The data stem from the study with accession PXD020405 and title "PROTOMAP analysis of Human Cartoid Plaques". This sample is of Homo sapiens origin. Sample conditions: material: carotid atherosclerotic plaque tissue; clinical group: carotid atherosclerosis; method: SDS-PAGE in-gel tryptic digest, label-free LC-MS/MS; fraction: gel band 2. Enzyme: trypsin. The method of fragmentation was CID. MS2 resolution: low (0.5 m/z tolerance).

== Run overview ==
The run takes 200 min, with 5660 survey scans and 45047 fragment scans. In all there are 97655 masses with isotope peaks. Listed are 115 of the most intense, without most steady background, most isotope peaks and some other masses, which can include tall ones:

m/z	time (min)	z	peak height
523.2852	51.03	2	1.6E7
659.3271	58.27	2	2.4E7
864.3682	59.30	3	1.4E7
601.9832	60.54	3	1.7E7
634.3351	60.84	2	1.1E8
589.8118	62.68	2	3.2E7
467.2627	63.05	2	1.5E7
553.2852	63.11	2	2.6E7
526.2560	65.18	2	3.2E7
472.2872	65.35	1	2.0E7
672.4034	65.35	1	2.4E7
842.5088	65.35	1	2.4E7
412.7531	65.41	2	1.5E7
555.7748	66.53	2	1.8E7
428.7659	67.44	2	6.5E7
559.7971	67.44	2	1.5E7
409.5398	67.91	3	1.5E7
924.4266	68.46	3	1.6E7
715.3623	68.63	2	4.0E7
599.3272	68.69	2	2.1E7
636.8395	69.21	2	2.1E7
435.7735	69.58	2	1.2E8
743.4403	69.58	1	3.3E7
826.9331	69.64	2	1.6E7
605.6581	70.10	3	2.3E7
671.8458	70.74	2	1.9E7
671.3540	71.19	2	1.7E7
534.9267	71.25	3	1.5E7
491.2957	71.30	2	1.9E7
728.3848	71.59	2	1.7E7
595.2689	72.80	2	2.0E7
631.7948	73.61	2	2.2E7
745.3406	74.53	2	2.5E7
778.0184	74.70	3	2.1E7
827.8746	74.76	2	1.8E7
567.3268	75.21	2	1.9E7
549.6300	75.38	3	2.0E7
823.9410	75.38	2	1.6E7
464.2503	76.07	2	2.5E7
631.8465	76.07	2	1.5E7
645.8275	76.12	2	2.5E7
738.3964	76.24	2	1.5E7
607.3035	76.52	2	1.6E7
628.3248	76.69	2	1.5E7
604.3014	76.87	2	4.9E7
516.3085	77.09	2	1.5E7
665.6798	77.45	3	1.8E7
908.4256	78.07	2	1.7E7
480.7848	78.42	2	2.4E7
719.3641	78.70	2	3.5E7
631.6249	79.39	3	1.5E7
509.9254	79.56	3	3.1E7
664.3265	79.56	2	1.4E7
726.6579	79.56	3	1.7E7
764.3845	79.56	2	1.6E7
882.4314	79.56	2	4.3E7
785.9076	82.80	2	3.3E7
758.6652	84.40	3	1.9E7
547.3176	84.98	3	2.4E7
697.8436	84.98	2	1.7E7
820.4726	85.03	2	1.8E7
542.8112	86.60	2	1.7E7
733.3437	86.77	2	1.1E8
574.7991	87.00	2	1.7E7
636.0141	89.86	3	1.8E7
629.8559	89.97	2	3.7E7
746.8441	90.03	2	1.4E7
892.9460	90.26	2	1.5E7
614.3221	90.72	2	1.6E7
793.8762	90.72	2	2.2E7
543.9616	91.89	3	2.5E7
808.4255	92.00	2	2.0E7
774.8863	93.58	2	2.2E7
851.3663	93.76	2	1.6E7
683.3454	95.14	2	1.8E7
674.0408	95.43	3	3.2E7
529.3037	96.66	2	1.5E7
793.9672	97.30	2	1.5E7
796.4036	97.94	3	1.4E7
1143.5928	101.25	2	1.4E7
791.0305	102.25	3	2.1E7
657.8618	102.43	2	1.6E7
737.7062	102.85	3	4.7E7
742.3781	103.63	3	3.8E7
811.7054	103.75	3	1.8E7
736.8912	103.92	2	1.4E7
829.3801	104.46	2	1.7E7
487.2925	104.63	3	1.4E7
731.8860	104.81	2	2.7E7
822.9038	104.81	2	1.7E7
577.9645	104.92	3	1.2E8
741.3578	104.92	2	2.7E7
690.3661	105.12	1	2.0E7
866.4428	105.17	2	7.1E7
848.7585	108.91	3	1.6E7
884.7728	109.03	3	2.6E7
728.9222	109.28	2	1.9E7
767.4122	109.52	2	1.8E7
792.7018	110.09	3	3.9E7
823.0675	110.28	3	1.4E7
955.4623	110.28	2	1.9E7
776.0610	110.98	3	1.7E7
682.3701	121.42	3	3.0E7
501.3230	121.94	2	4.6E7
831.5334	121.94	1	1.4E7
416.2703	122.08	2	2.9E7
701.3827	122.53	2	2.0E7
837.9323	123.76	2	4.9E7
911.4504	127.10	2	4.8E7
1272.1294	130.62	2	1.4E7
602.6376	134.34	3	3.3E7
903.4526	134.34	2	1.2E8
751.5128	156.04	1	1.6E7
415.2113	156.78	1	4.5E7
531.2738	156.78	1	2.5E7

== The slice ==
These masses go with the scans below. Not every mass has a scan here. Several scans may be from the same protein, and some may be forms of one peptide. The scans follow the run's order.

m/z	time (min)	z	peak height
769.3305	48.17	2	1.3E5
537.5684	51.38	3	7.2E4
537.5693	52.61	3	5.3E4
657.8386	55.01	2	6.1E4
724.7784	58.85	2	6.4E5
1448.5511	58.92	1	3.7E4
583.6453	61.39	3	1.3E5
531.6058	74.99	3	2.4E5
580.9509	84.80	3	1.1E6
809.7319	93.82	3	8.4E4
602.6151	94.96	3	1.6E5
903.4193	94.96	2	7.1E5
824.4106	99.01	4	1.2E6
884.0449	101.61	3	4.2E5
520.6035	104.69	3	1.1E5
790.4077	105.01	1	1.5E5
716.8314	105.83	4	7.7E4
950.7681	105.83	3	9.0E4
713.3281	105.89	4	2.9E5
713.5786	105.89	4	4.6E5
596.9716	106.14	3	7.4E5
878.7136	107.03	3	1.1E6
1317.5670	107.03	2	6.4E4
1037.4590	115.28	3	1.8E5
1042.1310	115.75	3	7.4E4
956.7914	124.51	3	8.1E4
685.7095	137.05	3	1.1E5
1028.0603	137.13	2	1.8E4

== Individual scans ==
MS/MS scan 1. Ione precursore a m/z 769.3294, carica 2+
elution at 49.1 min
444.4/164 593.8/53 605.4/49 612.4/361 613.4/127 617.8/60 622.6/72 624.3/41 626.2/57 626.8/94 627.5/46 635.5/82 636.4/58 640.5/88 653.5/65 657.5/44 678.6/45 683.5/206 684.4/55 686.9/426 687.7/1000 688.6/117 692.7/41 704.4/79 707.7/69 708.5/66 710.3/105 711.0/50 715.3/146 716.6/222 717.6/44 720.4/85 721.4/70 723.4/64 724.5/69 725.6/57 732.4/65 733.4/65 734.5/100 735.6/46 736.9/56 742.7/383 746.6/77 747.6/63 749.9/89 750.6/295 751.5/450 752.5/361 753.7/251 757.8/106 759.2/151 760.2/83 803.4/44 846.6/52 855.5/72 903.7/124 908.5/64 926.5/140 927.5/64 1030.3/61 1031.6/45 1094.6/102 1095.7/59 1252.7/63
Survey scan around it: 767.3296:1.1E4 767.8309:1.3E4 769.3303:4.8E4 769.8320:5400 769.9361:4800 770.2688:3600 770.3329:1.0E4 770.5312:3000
Fragment assignments: 444.4 (y4), 612.4 (y6), 613.4 (y6 isotope), 635.5 (b5), 683.5 (y7), 684.4 (y7 isotope), 846.6 (y8), 855.5 (b7), 903.7 (y9), 908.5 (b8-H2O), 926.5 (b8), 927.5 (b8 isotope), 1094.6 (b10), 1095.7 (b10 isotope)
Leading candidate: C[+71.0371]TC[+57.0215]AQGYAPAPDGR
Estimated confidence: 0.35
From: Latent-transforming growth factor beta-binding protein 3 (LTBP3, Q9NS15), if the peptide is right

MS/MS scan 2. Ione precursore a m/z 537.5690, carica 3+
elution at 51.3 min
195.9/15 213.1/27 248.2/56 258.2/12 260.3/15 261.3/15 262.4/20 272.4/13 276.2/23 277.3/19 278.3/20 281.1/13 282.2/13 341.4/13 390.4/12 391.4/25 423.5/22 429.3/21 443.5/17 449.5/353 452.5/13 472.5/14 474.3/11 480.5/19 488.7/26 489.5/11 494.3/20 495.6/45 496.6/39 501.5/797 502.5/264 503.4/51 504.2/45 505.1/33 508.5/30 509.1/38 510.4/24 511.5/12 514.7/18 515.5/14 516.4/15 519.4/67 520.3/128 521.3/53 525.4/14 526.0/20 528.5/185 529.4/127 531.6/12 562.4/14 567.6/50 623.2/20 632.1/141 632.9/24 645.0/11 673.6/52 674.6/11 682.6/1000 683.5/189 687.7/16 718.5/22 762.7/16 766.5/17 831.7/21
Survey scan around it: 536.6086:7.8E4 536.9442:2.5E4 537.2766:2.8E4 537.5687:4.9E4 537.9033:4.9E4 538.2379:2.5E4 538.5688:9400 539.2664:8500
Fragment assignments: 248.2 (b2), 423.5 (b7++), 449.5 (y3 or y11-H2O+++), 632.1 (y10++), 682.6 (y11++)
Leading candidate: SC[+57.0215]TEETHGFIC[+71.0371]QK
Estimated confidence: 0.70
From: C-type mannose receptor 2 (MRC2, Q9UBG0), if the peptide is right

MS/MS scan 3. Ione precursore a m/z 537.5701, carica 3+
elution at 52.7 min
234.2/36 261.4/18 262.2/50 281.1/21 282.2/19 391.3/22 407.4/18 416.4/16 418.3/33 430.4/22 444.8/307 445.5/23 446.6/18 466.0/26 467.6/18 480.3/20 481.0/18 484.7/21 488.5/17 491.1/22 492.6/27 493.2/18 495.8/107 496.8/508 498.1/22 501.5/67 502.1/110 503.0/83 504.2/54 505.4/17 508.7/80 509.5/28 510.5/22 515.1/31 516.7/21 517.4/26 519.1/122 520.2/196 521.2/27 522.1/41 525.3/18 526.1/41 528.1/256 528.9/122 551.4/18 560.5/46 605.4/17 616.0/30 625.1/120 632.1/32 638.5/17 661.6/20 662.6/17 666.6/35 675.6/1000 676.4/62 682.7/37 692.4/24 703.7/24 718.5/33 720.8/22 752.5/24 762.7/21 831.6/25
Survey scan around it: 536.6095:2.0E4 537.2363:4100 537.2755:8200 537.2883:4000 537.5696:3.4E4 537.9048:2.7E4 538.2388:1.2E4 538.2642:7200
Fragment assignments: 262.2 (b2), 444.8 (y11-H2O+++ or y7++), 495.8 (y8++), 508.7 (y12+++), 560.5 (y9++), 625.1 (y10++), 675.6 (y11++), 752.5 (y6)
Leading candidate: SC[+71.0371]TEETHGFIC[+57.0215]QK
Estimated confidence: 0.90
From: C-type mannose receptor 2 (MRC2, Q9UBG0)

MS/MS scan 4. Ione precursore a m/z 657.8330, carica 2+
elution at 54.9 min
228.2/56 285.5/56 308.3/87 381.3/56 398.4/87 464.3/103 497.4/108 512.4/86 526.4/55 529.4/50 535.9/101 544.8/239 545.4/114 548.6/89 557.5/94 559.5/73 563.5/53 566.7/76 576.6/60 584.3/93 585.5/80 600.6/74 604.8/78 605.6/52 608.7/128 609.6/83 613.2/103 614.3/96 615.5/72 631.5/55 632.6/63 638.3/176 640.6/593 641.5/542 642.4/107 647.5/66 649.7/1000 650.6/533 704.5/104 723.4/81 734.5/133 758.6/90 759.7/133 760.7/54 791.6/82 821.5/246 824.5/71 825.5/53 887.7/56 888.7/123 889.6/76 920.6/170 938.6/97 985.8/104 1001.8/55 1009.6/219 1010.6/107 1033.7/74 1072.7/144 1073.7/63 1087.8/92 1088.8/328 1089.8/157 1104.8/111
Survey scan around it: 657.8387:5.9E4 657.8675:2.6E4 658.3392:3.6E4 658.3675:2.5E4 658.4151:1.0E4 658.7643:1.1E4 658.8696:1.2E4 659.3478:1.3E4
Fragment assignments: 649.7 (precursor-NH3++), 821.5 (y6 or b7)
Leading candidate: SRSYTPEYRR
Estimated confidence: 0.65
From: Transformer-2 protein homolog alpha (TRA2A, Q13595), if the peptide is right

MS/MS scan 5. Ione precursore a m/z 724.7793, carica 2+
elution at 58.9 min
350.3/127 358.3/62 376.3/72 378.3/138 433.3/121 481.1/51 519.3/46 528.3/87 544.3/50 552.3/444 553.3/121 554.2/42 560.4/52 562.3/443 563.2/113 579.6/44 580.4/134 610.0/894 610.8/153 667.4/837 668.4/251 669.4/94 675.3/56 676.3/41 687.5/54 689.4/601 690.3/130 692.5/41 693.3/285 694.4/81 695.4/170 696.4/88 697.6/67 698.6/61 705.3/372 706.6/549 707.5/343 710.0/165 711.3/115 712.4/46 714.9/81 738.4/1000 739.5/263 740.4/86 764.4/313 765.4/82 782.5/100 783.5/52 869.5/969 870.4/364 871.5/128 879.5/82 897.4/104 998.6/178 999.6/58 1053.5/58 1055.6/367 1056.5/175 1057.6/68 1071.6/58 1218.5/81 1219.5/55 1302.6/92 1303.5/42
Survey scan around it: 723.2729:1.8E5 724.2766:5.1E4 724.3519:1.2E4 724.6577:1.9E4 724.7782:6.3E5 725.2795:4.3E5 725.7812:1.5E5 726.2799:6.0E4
Fragment assignments: 376.3 (b3-H2O), 378.3 (y3), 433.3 (b4-H2O), 519.3 (y9-H2O++), 528.3 (y9++), 552.3 (y4), 553.3 (y4 isotope), 562.3 (b5-H2O), 563.2 (b5-H2O isotope), 580.4 (b5), 610.0 (y10++), 667.4 (y5), 668.4 (y5 isotope), 693.3 (b6-H2O), 694.4 (b6-H2O isotope), 711.3 (b6), 712.4 (b6 isotope), 738.4 (y6), 739.5 (y6 isotope), 764.4 (b7-H2O), 765.4 (b7-H2O isotope), 782.5 (b7), 783.5 (b7 isotope), 869.5 (y7), 870.4 (y7 isotope), 879.5 (b8-H2O), 897.4 (b8), 998.6 (y8), 999.6 (y8 isotope), 1053.5 (b9-H2O), 1055.6 (y9), 1056.5 (y9 isotope), 1071.6 (b9), 1218.5 (y10), 1219.5 (y10 isotope), 1302.6 (b11), 1303.5 (b11 isotope)
Leading candidate: ETYGEMADC[+71.0371]C[+57.0215]AK
Estimated confidence: 0.90
From: Albumin (ALB, P02768)

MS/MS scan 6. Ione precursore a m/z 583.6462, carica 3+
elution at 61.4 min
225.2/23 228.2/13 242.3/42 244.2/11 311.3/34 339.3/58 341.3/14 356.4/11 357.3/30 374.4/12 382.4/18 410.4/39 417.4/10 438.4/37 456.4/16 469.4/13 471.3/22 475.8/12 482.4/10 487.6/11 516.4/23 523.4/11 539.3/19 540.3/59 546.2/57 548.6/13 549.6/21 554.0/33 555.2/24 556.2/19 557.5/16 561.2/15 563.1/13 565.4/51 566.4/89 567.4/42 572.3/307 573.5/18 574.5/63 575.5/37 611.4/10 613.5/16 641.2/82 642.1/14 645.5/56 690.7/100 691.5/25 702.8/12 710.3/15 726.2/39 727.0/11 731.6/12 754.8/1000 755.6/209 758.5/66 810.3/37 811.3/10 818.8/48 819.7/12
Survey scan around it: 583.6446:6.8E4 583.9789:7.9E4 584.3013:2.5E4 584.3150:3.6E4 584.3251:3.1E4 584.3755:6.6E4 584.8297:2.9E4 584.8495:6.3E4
Fragment assignments: no ion series assigned
Leading candidate: unassigned

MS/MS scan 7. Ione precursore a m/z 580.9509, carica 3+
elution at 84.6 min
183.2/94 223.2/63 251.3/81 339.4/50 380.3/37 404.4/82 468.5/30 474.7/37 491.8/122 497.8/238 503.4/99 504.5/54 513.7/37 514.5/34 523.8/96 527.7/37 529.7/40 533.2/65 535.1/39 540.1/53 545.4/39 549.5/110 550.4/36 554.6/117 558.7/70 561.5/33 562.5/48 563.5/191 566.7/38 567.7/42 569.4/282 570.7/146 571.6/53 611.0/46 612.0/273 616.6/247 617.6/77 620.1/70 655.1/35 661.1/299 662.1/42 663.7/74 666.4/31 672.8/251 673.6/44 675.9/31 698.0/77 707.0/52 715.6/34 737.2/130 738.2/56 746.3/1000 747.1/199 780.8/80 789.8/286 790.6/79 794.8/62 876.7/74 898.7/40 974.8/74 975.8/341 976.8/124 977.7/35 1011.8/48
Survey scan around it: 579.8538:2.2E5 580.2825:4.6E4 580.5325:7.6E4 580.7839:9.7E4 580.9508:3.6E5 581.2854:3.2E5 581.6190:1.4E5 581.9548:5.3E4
Fragment assignments: no ion series assigned
Leading candidate: unassigned

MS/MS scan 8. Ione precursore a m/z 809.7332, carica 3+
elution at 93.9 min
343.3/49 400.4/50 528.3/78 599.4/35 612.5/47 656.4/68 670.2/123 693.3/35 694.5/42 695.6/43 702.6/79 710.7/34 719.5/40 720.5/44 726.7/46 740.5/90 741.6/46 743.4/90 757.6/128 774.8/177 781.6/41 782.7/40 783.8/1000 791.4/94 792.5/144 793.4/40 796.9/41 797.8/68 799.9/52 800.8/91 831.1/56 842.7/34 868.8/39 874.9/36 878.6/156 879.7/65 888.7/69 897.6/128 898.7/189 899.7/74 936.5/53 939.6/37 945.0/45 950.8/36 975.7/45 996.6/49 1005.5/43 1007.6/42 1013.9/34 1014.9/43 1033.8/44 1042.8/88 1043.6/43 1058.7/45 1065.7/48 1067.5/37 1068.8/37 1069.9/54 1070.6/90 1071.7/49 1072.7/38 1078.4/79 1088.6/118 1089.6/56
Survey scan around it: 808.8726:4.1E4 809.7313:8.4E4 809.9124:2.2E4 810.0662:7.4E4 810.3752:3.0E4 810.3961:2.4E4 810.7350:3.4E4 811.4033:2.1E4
Fragment assignments: 343.3 (y3), 528.3 (y6), 599.4 (y7), 656.4 (y8), 670.2 (y15++), 743.4 (y9), 757.6 (b15++), 1042.8 (b23++), 1088.6 (b11), 1089.6 (b11 isotope)
Leading candidate: EAEGSLTEASLPEAQVASGAGAGAPR picked at isotope +1
Estimated confidence: 0.90

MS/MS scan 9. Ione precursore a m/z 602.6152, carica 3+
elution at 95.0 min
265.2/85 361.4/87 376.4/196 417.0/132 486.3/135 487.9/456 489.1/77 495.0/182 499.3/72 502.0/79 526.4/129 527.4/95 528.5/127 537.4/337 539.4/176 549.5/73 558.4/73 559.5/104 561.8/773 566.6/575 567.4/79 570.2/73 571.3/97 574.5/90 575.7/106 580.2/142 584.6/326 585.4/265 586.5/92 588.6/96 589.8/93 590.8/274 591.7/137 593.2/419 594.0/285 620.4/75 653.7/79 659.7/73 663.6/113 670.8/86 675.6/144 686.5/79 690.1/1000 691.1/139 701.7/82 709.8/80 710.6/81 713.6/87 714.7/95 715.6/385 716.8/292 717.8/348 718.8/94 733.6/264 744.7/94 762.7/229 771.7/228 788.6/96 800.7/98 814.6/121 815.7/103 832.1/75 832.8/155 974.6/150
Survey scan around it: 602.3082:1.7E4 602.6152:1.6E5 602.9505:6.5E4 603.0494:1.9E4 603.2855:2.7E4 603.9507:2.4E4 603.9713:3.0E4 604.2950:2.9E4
Fragment assignments: 265.2 (b2), 376.4 (y4), 417.0 (b8++), 487.9 (y8++), 495.0 (b9-H2O++), 537.4 (y9++), 539.4 (y5), 549.5 (b5), 620.4 (b6), 686.5 (y12++), 733.6 (b7), 744.7 (b13++), 771.7 (y14++), 814.6 (b8-H2O), 974.6 (y8)
Leading candidate: TYLGNALVC[+71.0371]TC[+57.0215]YGGSR
Estimated confidence: 0.90
From: Fibronectin (FN1, P02751)

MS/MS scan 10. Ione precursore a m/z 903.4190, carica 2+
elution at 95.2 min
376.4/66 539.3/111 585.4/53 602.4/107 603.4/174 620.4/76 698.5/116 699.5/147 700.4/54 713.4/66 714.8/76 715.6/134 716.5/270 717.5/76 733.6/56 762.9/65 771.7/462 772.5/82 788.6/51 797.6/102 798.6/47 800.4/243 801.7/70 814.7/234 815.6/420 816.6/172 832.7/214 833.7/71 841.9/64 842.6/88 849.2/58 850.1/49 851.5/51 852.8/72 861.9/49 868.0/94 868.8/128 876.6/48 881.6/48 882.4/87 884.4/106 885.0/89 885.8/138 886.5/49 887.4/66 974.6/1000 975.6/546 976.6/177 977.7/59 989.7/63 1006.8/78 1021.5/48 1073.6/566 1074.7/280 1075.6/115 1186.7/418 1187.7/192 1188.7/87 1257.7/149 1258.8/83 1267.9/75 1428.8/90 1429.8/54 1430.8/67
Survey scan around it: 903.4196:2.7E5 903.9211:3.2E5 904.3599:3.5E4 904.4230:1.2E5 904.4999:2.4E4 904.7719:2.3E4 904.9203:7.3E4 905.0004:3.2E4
The same neutral mass as scan 9, in a different charge state and at about the same time. The peaks in common include that scan's b6, b7, y4, y5, y8 and y14++.
Fragment assignments: 376.4 (y4), 539.3 (y5), 602.4 (b6-H2O), 603.4 (b6-NH3), 620.4 (b6), 699.5 (y6), 700.4 (y6 isotope), 715.6 (b7-H2O), 716.5 (b7-NH3), 717.5 (b7-NH3 isotope), 733.6 (b7), 771.7 (y14++), 800.4 (y7), 815.6 (b8-NH3), 816.6 (b8-NH3 isotope), 832.7 (b8), 833.7 (b8 isotope), 974.6 (y8), 975.6 (y8 isotope), 989.7 (b9-NH3), 1006.8 (b9), 1073.6 (y9), 1074.7 (y9 isotope), 1186.7 (y10), 1187.7 (y10 isotope), 1257.7 (y11), 1258.8 (y11 isotope), 1428.8 (y13), 1429.8 (y13 isotope), 1430.8 (b12)
Leading candidate: TYLGNALVC[+71.0371]TC[+57.0215]YGGSR
Estimated confidence: 0.90
From: Fibronectin (FN1, P02751)

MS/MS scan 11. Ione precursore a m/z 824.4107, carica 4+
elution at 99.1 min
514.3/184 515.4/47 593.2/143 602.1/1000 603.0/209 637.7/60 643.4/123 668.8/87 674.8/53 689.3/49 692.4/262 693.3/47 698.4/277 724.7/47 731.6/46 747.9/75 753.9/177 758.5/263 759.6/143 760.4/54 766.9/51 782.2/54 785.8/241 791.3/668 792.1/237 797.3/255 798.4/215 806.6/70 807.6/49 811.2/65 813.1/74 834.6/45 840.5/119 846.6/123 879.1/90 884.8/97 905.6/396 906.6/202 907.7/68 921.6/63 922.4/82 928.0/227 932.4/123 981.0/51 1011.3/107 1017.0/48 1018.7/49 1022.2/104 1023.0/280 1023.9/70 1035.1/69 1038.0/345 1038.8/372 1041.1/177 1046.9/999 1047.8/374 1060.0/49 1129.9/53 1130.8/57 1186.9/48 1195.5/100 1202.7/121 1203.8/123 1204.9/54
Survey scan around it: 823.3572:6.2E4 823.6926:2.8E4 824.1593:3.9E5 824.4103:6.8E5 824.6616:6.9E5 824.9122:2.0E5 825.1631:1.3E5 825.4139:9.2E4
Fragment assignments: 514.3 (y4), 515.4 (y4 isotope), 602.1 (y10++), 643.4 (y5), 758.5 (y6), 759.6 (y6 isotope), 782.2 (b16++), 797.3 (b8 or b24+++), 846.6 (b17++), 884.8 (b26+++), 905.6 (y7), 906.6 (y7 isotope), 1011.3 (b20++), 1018.7 (y8), 1046.9 (b21++), 1195.5 (b24++), 1202.7 (y10)
Leading candidate: QTPSGPTKPSEGPAKVEEEAAPSIFDEPLER picked at isotope +1
Estimated confidence: 0.50
Not ruled out: Q[+0.9840]TPSGPTKPSEGPAKVEEEAAPSIFDEPLER (0.35)
From: Leiomodin-1 (LMOD1, P29536)

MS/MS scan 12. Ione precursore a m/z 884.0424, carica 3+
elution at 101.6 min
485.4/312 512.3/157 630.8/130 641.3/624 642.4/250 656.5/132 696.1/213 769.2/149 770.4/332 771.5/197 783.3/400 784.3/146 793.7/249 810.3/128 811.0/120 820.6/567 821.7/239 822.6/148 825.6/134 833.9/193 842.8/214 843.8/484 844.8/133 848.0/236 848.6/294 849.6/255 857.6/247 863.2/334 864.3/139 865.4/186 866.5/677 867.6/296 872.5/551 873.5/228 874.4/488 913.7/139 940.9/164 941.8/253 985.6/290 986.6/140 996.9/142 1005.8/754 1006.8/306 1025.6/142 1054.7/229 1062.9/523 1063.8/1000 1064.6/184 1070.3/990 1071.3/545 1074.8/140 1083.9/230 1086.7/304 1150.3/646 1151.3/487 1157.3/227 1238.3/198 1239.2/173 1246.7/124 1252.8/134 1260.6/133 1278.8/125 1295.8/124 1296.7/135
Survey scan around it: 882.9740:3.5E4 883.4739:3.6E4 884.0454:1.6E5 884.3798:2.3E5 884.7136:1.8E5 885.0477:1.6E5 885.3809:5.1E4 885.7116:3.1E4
Fragment assignments: 485.4 (y3), 512.3 (b4), 641.3 (y5), 642.4 (y5 isotope), 696.1 (b12++), 770.4 (y6), 771.5 (y6 isotope), 940.9 (b16++), 985.6 (y8), 986.6 (y8 isotope), 1005.8 (b17++), 1070.3 (y18++), 1083.9 (b19++), 1086.7 (y9), 1150.3 (y19++), 1157.3 (b20++), 1260.6 (y10)
Leading candidate: FGFC[+57.0215]PMAAHEEIC[+71.0371]TTNEGVM[+15.9949]YR
Estimated confidence: 0.85
From: Fibronectin (FN1, P02751)

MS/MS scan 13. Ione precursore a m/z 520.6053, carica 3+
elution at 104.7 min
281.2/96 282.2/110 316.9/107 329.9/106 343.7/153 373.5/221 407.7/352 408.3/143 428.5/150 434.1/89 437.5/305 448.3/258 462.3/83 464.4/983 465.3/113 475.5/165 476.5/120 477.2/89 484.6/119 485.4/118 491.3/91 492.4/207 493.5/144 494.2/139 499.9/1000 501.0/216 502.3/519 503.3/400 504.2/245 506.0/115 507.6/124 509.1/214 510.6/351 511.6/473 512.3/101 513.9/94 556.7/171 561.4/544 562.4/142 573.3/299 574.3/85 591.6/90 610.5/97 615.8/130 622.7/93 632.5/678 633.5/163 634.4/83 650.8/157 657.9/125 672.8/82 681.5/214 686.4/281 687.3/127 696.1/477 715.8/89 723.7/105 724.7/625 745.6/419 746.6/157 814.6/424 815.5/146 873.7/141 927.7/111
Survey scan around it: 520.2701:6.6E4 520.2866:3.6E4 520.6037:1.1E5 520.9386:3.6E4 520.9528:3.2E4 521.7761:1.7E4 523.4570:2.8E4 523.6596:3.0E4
Fragment assignments: 316.9 (y6++), 373.5 (y7++), 407.7 (b7++), 437.5 (y8++), 448.3 (y4), 464.4 (b8++), 494.2 (y9++), 499.9 (b9++), 556.7 (b10++), 561.4 (y5), 562.4 (y5 isotope), 573.3 (b5), 574.3 (b5 isotope), 632.5 (y6), 633.5 (y6 isotope), 686.4 (b6), 687.3 (b6 isotope), 723.7 (y13++), 745.6 (y7), 746.6 (y7 isotope), 814.6 (b7), 815.5 (b7 isotope)
Leading candidate: ITENDIQIALDDAK picked at isotope +1
Estimated confidence: 0.90
Not ruled out: LTNQNDELEEKVK (0.05)
From: Apolipoprotein B-100 (APOB, P04114)

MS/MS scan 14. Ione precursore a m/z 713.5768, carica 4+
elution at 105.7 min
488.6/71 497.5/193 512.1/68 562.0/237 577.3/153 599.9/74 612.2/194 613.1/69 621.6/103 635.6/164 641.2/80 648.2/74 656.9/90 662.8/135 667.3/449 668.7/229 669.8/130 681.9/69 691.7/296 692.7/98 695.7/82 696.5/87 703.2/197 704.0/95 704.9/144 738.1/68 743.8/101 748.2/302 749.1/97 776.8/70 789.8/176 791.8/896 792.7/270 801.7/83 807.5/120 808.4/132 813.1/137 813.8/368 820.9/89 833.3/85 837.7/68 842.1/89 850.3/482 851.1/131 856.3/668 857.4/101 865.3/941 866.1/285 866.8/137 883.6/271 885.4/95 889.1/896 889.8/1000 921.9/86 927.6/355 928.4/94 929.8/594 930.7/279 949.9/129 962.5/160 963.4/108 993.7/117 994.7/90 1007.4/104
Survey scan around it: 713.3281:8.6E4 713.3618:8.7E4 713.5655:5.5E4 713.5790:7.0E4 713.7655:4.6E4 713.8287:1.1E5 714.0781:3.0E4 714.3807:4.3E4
Fragment assignments: 748.2 (y12++), 791.8 (y13++), 808.4 (b8), 813.8 (y21+++), 856.3 (y22+++), 865.3 (b9 or y14++), 889.1 (y23+++), 927.6 (y24+++), 929.8 (y15++), 1007.4 (y8)
Leading candidate: ADVQAHGEGQ[+0.9840]EFSITC[+57.0215]LVDEEEMKK
Estimated confidence: 0.20
Not ruled out: ADVQAHGEGQEFSITC[+57.0215]LVDEEEMKK picked at isotope +1 (0.20)
From: Inter-alpha-trypsin inhibitor heavy chain H1 (ITIH1, P19827), if the peptide is right

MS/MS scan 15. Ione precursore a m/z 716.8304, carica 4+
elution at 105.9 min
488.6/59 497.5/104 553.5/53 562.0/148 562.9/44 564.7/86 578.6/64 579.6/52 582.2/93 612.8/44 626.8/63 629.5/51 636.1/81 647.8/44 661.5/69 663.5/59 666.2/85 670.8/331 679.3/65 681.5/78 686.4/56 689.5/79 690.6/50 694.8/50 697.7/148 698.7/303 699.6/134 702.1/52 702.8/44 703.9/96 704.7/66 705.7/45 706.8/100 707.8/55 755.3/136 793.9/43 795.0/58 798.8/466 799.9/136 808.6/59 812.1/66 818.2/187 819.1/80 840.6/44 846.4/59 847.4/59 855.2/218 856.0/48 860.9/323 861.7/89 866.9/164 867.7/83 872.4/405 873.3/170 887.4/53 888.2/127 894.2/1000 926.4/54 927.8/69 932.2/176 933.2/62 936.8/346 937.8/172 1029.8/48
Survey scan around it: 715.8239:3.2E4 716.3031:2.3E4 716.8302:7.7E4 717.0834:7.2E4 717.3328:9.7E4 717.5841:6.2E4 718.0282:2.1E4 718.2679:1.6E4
Fragment assignments: 497.5 (b10++), 562.0 (b11++), 679.3 (b7), 698.7 (y11++), 755.3 (y12++), 798.8 (y13++), 847.4 (b9-H2O), 860.9 (y22+++), 872.4 (y14++), 936.8 (y15++)
Leading candidate: ADVQAHGEGQEFSITC[+71.0371]LVDEEEMKK
Estimated confidence: 0.55
From: Inter-alpha-trypsin inhibitor heavy chain H1 (ITIH1, P19827), if the peptide is right

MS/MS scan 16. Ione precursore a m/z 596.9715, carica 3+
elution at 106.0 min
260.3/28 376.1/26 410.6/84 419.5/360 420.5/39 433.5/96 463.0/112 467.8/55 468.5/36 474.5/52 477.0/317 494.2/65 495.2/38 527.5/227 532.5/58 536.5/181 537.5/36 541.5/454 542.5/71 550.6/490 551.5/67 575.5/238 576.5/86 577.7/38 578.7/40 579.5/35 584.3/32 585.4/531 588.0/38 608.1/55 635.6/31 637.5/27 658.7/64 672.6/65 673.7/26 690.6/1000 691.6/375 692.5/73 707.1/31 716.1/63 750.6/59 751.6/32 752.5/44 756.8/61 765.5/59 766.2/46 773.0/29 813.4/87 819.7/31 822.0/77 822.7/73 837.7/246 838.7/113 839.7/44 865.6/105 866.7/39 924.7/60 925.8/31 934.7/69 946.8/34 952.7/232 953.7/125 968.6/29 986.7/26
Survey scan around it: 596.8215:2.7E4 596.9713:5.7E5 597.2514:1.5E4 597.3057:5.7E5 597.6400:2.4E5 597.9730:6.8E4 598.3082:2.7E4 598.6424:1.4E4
Fragment assignments: 260.3 (y2), 419.5 (b6++), 433.5 (y7++), 463.0 (b7++), 477.0 (y8++), 541.5 (y9-H2O++), 550.6 (y9++), 690.6 (b5), 691.6 (b5 isotope), 752.5 (y12++), 813.4 (b13-H2O++), 837.7 (b6), 838.7 (b6 isotope), 865.6 (y7), 866.7 (y7 isotope), 924.7 (b7), 925.8 (b7 isotope), 952.7 (y8), 953.7 (y8 isotope)
Leading candidate: ERKEM[+15.9949]FSYLSNQIK
Estimated confidence: 0.85
From: O-phosphoseryl-tRNA(Sec) selenium transferase (SEPSECS, Q9HD40)

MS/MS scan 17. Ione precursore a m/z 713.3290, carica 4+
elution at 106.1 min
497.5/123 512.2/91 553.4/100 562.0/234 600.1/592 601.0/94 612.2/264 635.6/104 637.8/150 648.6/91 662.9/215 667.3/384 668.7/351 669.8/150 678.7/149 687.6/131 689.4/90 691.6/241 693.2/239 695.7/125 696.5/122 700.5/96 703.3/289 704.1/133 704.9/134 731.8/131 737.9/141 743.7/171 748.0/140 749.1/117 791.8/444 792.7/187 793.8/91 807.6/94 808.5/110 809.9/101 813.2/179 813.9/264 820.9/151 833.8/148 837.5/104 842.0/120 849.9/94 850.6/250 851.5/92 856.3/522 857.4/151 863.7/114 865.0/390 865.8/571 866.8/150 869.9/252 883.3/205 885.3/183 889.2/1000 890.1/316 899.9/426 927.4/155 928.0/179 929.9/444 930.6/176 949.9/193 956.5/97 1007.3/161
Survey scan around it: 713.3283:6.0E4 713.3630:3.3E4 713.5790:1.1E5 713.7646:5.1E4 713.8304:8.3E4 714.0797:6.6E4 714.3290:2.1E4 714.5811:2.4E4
Fragment assignments: 497.5 (b10++), 748.0 (y12++), 791.8 (y13++), 865.0 (y14++), 865.8 (b16++), 929.9 (y15++), 1007.3 (y8)
Leading candidate: ADVQAHGEGQEFSITC[+57.0215]LVDEEEMKK
Estimated confidence: 0.99
From: Inter-alpha-trypsin inhibitor heavy chain H1 (ITIH1, P19827)

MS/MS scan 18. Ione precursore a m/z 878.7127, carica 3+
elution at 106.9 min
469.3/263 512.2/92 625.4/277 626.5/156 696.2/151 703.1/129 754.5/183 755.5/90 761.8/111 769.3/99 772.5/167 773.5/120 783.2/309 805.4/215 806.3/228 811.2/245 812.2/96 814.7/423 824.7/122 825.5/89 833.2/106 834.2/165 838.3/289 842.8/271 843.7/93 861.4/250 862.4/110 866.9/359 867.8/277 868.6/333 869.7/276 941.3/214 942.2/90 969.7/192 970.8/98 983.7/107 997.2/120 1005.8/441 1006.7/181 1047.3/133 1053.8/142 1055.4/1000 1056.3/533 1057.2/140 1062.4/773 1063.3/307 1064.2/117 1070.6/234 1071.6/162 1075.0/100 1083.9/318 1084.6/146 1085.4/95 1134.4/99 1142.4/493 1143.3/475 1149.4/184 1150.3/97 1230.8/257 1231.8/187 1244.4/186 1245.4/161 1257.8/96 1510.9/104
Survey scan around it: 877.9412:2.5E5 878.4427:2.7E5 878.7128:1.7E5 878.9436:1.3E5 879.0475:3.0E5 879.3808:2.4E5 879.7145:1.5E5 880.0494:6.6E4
Against scan 12, the neutral mass is about 15.99 Da lighter. Recurring here: scan 12's b17++ and b19++. Moved by the same mass, divided by the ion's charge: scan 12's b20++ to 1149.4, y3 to 469.3, y5 to 625.4, y6 to 754.5, y8 to 969.7.
Fragment assignments: 469.3 (y3), 625.4 (y5), 703.1 (b12++), 754.5 (y6), 755.5 (y6 isotope), 783.2 (b13++), 868.6 (y7), 941.3 (y16++ or b16++), 969.7 (y8), 970.8 (y8 isotope), 1005.8 (b17++), 1055.4 (y18++), 1070.6 (y9), 1071.6 (y9 isotope), 1083.9 (b19++), 1142.4 (y19++), 1149.4 (b20++), 1230.8 (b21++), 1244.4 (y21++)
Leading candidate: FGFC[+71.0371]PMAAHEEIC[+57.0215]TTNEGVMYR
Estimated confidence: 0.85
From: Fibronectin (FN1, P02751)

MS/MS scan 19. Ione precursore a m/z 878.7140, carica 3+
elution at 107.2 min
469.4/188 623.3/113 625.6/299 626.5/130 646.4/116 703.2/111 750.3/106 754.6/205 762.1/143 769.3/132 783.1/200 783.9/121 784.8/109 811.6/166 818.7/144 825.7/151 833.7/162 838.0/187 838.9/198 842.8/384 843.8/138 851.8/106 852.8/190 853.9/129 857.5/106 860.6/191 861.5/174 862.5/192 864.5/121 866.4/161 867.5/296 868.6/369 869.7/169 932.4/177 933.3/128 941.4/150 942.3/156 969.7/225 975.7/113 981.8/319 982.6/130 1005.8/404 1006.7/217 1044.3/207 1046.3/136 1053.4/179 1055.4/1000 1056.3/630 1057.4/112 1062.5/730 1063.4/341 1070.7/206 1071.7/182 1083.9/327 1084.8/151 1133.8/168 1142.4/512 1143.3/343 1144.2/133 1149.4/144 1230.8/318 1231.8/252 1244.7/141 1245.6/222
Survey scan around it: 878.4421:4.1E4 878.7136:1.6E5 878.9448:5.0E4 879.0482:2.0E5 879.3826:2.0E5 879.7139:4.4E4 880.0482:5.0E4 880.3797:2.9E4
The same precursor as scan 18 and at about the same time. Recurring here: that scan's y3, y5, y6, y7, y8, y9, y18++ and y19++.
Fragment assignments: 469.4 (y3), 625.6 (y5), 626.5 (y5 isotope), 646.4 (b11++), 703.2 (b12++), 754.6 (y6), 783.1 (b13++), 833.7 (b14++), 868.6 (y7), 869.7 (y7 isotope), 941.4 (y16++ or b16++), 969.7 (y8), 1005.8 (b17++), 1055.4 (y18++), 1070.7 (y9), 1083.9 (b19++), 1142.4 (y19++), 1149.4 (b20++), 1230.8 (y10), 1231.8 (y10 isotope)
Leading candidate: FGFC[+71.0371]PMAAHEEIC[+57.0215]TTNEGVMYR
Estimated confidence: 0.85
From: Fibronectin (FN1, P02751)

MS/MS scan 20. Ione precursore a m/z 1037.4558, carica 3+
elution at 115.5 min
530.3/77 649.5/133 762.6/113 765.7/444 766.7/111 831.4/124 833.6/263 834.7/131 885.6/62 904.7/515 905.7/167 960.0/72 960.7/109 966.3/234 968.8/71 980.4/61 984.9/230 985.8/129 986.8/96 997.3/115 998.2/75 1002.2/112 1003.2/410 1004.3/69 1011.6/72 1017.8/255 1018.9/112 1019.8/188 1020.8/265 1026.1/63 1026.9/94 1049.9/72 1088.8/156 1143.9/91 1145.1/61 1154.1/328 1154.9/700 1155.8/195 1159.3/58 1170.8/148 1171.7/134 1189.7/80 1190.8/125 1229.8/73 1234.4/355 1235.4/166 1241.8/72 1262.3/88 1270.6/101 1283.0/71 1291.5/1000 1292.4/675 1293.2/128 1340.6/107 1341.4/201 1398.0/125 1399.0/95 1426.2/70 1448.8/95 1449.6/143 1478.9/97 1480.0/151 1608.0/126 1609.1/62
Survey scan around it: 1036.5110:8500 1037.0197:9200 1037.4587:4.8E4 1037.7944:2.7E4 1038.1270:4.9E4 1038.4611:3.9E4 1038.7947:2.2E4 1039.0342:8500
Fragment assignments: 530.3 (b5), 765.7 (y13++), 904.7 (y15++), 984.9 (y16++), 1003.2 (b17++), 1154.1 (y19++), 1229.8 (b21-H2O++), 1234.4 (y20++), 1291.5 (y21++), 1340.6 (y22++), 1398.0 (y23++)
Leading candidate: TNTNVNC[+57.0215]PIEC[+57.0215]FMPLDVQADREDSRE
Estimated confidence: 0.90
From: Fibronectin (FN1, P02751)

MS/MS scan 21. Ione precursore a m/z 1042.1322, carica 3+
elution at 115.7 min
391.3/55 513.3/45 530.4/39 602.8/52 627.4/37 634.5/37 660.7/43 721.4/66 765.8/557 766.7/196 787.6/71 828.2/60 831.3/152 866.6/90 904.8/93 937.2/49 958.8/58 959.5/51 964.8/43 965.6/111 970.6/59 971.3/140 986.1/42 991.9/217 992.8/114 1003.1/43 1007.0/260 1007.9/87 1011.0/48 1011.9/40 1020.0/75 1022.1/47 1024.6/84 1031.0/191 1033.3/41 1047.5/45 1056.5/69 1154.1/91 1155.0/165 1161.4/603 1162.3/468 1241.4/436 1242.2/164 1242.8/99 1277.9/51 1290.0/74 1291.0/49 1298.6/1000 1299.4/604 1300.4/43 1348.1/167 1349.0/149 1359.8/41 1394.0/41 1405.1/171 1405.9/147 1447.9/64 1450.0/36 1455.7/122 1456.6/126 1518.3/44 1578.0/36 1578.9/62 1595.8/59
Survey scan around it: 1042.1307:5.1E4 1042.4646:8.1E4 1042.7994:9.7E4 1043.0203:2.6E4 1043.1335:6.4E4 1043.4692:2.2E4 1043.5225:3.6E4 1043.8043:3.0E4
Fragment assignments: 391.3 (y3), 513.3 (b5-NH3), 530.4 (b5), 602.8 (y10++), 627.4 (b6-NH3), 765.8 (y13++), 831.3 (y14++), 904.8 (y15++), 959.5 (y8-H2O), 970.6 (y24+++), 991.9 (y16++), 1161.4 (y19++), 1241.4 (y20++), 1348.1 (y22++), 1405.1 (y23++), 1595.8 (b13)
Leading candidate: TNTNVNC[+57.0215]PIEC[+71.0371]FMPLDVQADREDSRE
Estimated confidence: 0.40
From: Fibronectin (FN1, P02751), if the peptide is right

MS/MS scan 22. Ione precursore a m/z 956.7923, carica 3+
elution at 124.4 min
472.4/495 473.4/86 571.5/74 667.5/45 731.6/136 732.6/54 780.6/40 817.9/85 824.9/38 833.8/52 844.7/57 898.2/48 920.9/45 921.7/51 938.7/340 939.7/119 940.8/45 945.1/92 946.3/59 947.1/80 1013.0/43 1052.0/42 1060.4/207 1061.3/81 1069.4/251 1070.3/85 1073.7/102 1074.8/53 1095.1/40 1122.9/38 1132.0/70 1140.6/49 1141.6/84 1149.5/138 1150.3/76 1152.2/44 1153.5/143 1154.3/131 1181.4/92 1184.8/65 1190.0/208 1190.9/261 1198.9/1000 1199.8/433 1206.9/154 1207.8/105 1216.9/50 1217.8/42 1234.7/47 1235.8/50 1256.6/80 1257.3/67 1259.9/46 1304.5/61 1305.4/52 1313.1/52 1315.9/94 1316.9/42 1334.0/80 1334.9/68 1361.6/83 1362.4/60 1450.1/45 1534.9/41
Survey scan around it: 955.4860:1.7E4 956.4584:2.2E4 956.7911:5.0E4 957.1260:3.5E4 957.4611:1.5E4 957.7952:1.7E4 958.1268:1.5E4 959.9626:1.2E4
Fragment assignments: 472.4 (y4), 473.4 (y4 isotope), 571.5 (y5), 667.5 (b12++), 731.6 (y6), 732.6 (y6 isotope), 817.9 (y14++), 898.2 (b16++), 1013.0 (b18++), 1060.4 (b19-H2O++), 1069.4 (b19++), 1149.5 (b20++), 1190.0 (b21-H2O++), 1198.9 (b21++), 1206.9 (y21++), 1234.7 (b11), 1256.6 (y22++), 1313.1 (y23++)
Leading candidate: ENIVSEQAHILVDC[+57.0215]GEDN[+0.9840]LC[+57.0215]VPDLK
Estimated confidence: 0.30
Not ruled out: ENIVSEQ[+0.9840]AHILVDC[+57.0215]GEDNLC[+57.0215]VPDLK (0.25)
From: Integrin alpha-8 (ITGA8, P53708), if the peptide is right

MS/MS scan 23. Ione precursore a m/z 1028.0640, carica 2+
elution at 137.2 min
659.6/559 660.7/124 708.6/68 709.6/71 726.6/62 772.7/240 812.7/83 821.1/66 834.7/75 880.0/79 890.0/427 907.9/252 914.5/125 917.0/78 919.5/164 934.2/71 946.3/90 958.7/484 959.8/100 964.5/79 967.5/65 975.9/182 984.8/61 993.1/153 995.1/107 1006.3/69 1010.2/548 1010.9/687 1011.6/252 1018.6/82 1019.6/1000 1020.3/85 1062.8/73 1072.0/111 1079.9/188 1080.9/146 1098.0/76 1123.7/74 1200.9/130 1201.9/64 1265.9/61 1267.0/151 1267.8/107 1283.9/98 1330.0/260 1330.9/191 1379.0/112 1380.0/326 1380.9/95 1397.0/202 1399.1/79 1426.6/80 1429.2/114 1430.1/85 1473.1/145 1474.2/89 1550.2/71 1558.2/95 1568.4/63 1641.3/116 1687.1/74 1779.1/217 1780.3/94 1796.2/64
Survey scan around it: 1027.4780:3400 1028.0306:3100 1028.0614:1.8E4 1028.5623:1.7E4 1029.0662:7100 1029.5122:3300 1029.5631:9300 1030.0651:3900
Fragment assignments: 659.6 (y6), 660.7 (y6 isotope), 708.6 (b6-H2O), 709.6 (b6-NH3), 726.6 (b6), 772.7 (y7), 834.7 (y14-H2O++), 907.9 (y15++), 958.7 (y8), 959.8 (y8 isotope), 964.5 (y16++), 984.8 (b8), 1079.9 (b9-H2O), 1080.9 (b9-H2O isotope), 1098.0 (b9), 1200.9 (y10), 1201.9 (y10 isotope), 1265.9 (b10-H2O), 1283.9 (b10), 1330.0 (y11), 1330.9 (y11 isotope), 1379.0 (b11-H2O), 1380.0 (b11-NH3), 1380.9 (b11-NH3 isotope), 1397.0 (b11), 1550.2 (b13-NH3), 1558.2 (y13), 1779.1 (b15-NH3), 1780.3 (b15-NH3 isotope)
Leading candidate: QIKQEVEELWIGLNDLK
Estimated confidence: 0.99
From: C-type mannose receptor 2 (MRC2, Q9UBG0)

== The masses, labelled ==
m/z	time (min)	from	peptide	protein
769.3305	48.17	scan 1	C[+71.0371]TC[+57.0215]AQGYAPAPDGR (only a guess)	LTBP3, if the peptide is right
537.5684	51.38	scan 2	SC[+57.0215]TEETHGFIC[+71.0371]QK (uncertain)	MRC2, if the peptide is right
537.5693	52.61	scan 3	SC[+71.0371]TEETHGFIC[+57.0215]QK	MRC2
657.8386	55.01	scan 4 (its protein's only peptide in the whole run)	SRSYTPEYRR (uncertain)	TRA2A, if the peptide is right (rests on one peptide)
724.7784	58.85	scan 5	ETYGEMADC[+71.0371]C[+57.0215]AK	ALB
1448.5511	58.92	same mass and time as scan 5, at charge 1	ETYGEMADC[+71.0371]C[+57.0215]AK	ALB
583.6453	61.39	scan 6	unknown	-
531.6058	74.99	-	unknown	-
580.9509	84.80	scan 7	unknown	-
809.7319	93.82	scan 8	EAEGSLTEASLPEAQVASGAGAGAPR picked at isotope +1	-
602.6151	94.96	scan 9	TYLGNALVC[+71.0371]TC[+57.0215]YGGSR	FN1
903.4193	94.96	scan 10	TYLGNALVC[+71.0371]TC[+57.0215]YGGSR	FN1
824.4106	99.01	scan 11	QTPSGPTKPSEGPAKVEEEAAPSIFDEPLER picked at isotope +1 (uncertain)	LMOD1
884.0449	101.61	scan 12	FGFC[+57.0215]PMAAHEEIC[+71.0371]TTNEGVM[+15.9949]YR	FN1
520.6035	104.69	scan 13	ITENDIQIALDDAK picked at isotope +1	APOB
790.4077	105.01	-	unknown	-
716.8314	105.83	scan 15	ADVQAHGEGQEFSITC[+71.0371]LVDEEEMKK (uncertain)	ITIH1, if the peptide is right
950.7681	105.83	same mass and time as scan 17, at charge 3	ADVQAHGEGQEFSITC[+57.0215]LVDEEEMKK	ITIH1
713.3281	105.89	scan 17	ADVQAHGEGQEFSITC[+57.0215]LVDEEEMKK	ITIH1
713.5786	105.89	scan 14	ADVQAHGEGQ[+0.9840]EFSITC[+57.0215]LVDEEEMKK (only a guess)	ITIH1, if the peptide is right
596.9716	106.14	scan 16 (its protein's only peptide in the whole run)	ERKEM[+15.9949]FSYLSNQIK	SEPSECS (rests on one peptide)
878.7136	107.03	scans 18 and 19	FGFC[+71.0371]PMAAHEEIC[+57.0215]TTNEGVMYR	FN1
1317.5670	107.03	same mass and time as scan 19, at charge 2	FGFC[+71.0371]PMAAHEEIC[+57.0215]TTNEGVMYR	FN1
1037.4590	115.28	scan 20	TNTNVNC[+57.0215]PIEC[+57.0215]FMPLDVQADREDSRE	FN1
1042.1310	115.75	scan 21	TNTNVNC[+57.0215]PIEC[+71.0371]FMPLDVQADREDSRE (only a guess)	FN1, if the peptide is right
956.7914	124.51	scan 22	ENIVSEQAHILVDC[+57.0215]GEDN[+0.9840]LC[+57.0215]VPDLK (only a guess)	ITGA8, if the peptide is right
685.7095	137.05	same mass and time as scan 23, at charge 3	QIKQEVEELWIGLNDLK	MRC2
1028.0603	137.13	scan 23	QIKQEVEELWIGLNDLK	MRC2

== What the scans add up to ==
- Scans 3 and 23: 2 peptides of C-type mannose receptor 2 (MRC2, Q9UBG0). These scans cover residues 432-448 and 1097-1109 of its 1479 residues. Scan 2 may belong here too.
- Scans 9, 10, 12, 18, 19 and 20: 3 peptides of Fibronectin (FN1, P02751). These scans cover residues 68-83, 458-479 and 2452-2477 of its 2477 residues. Scan 21 may belong here too.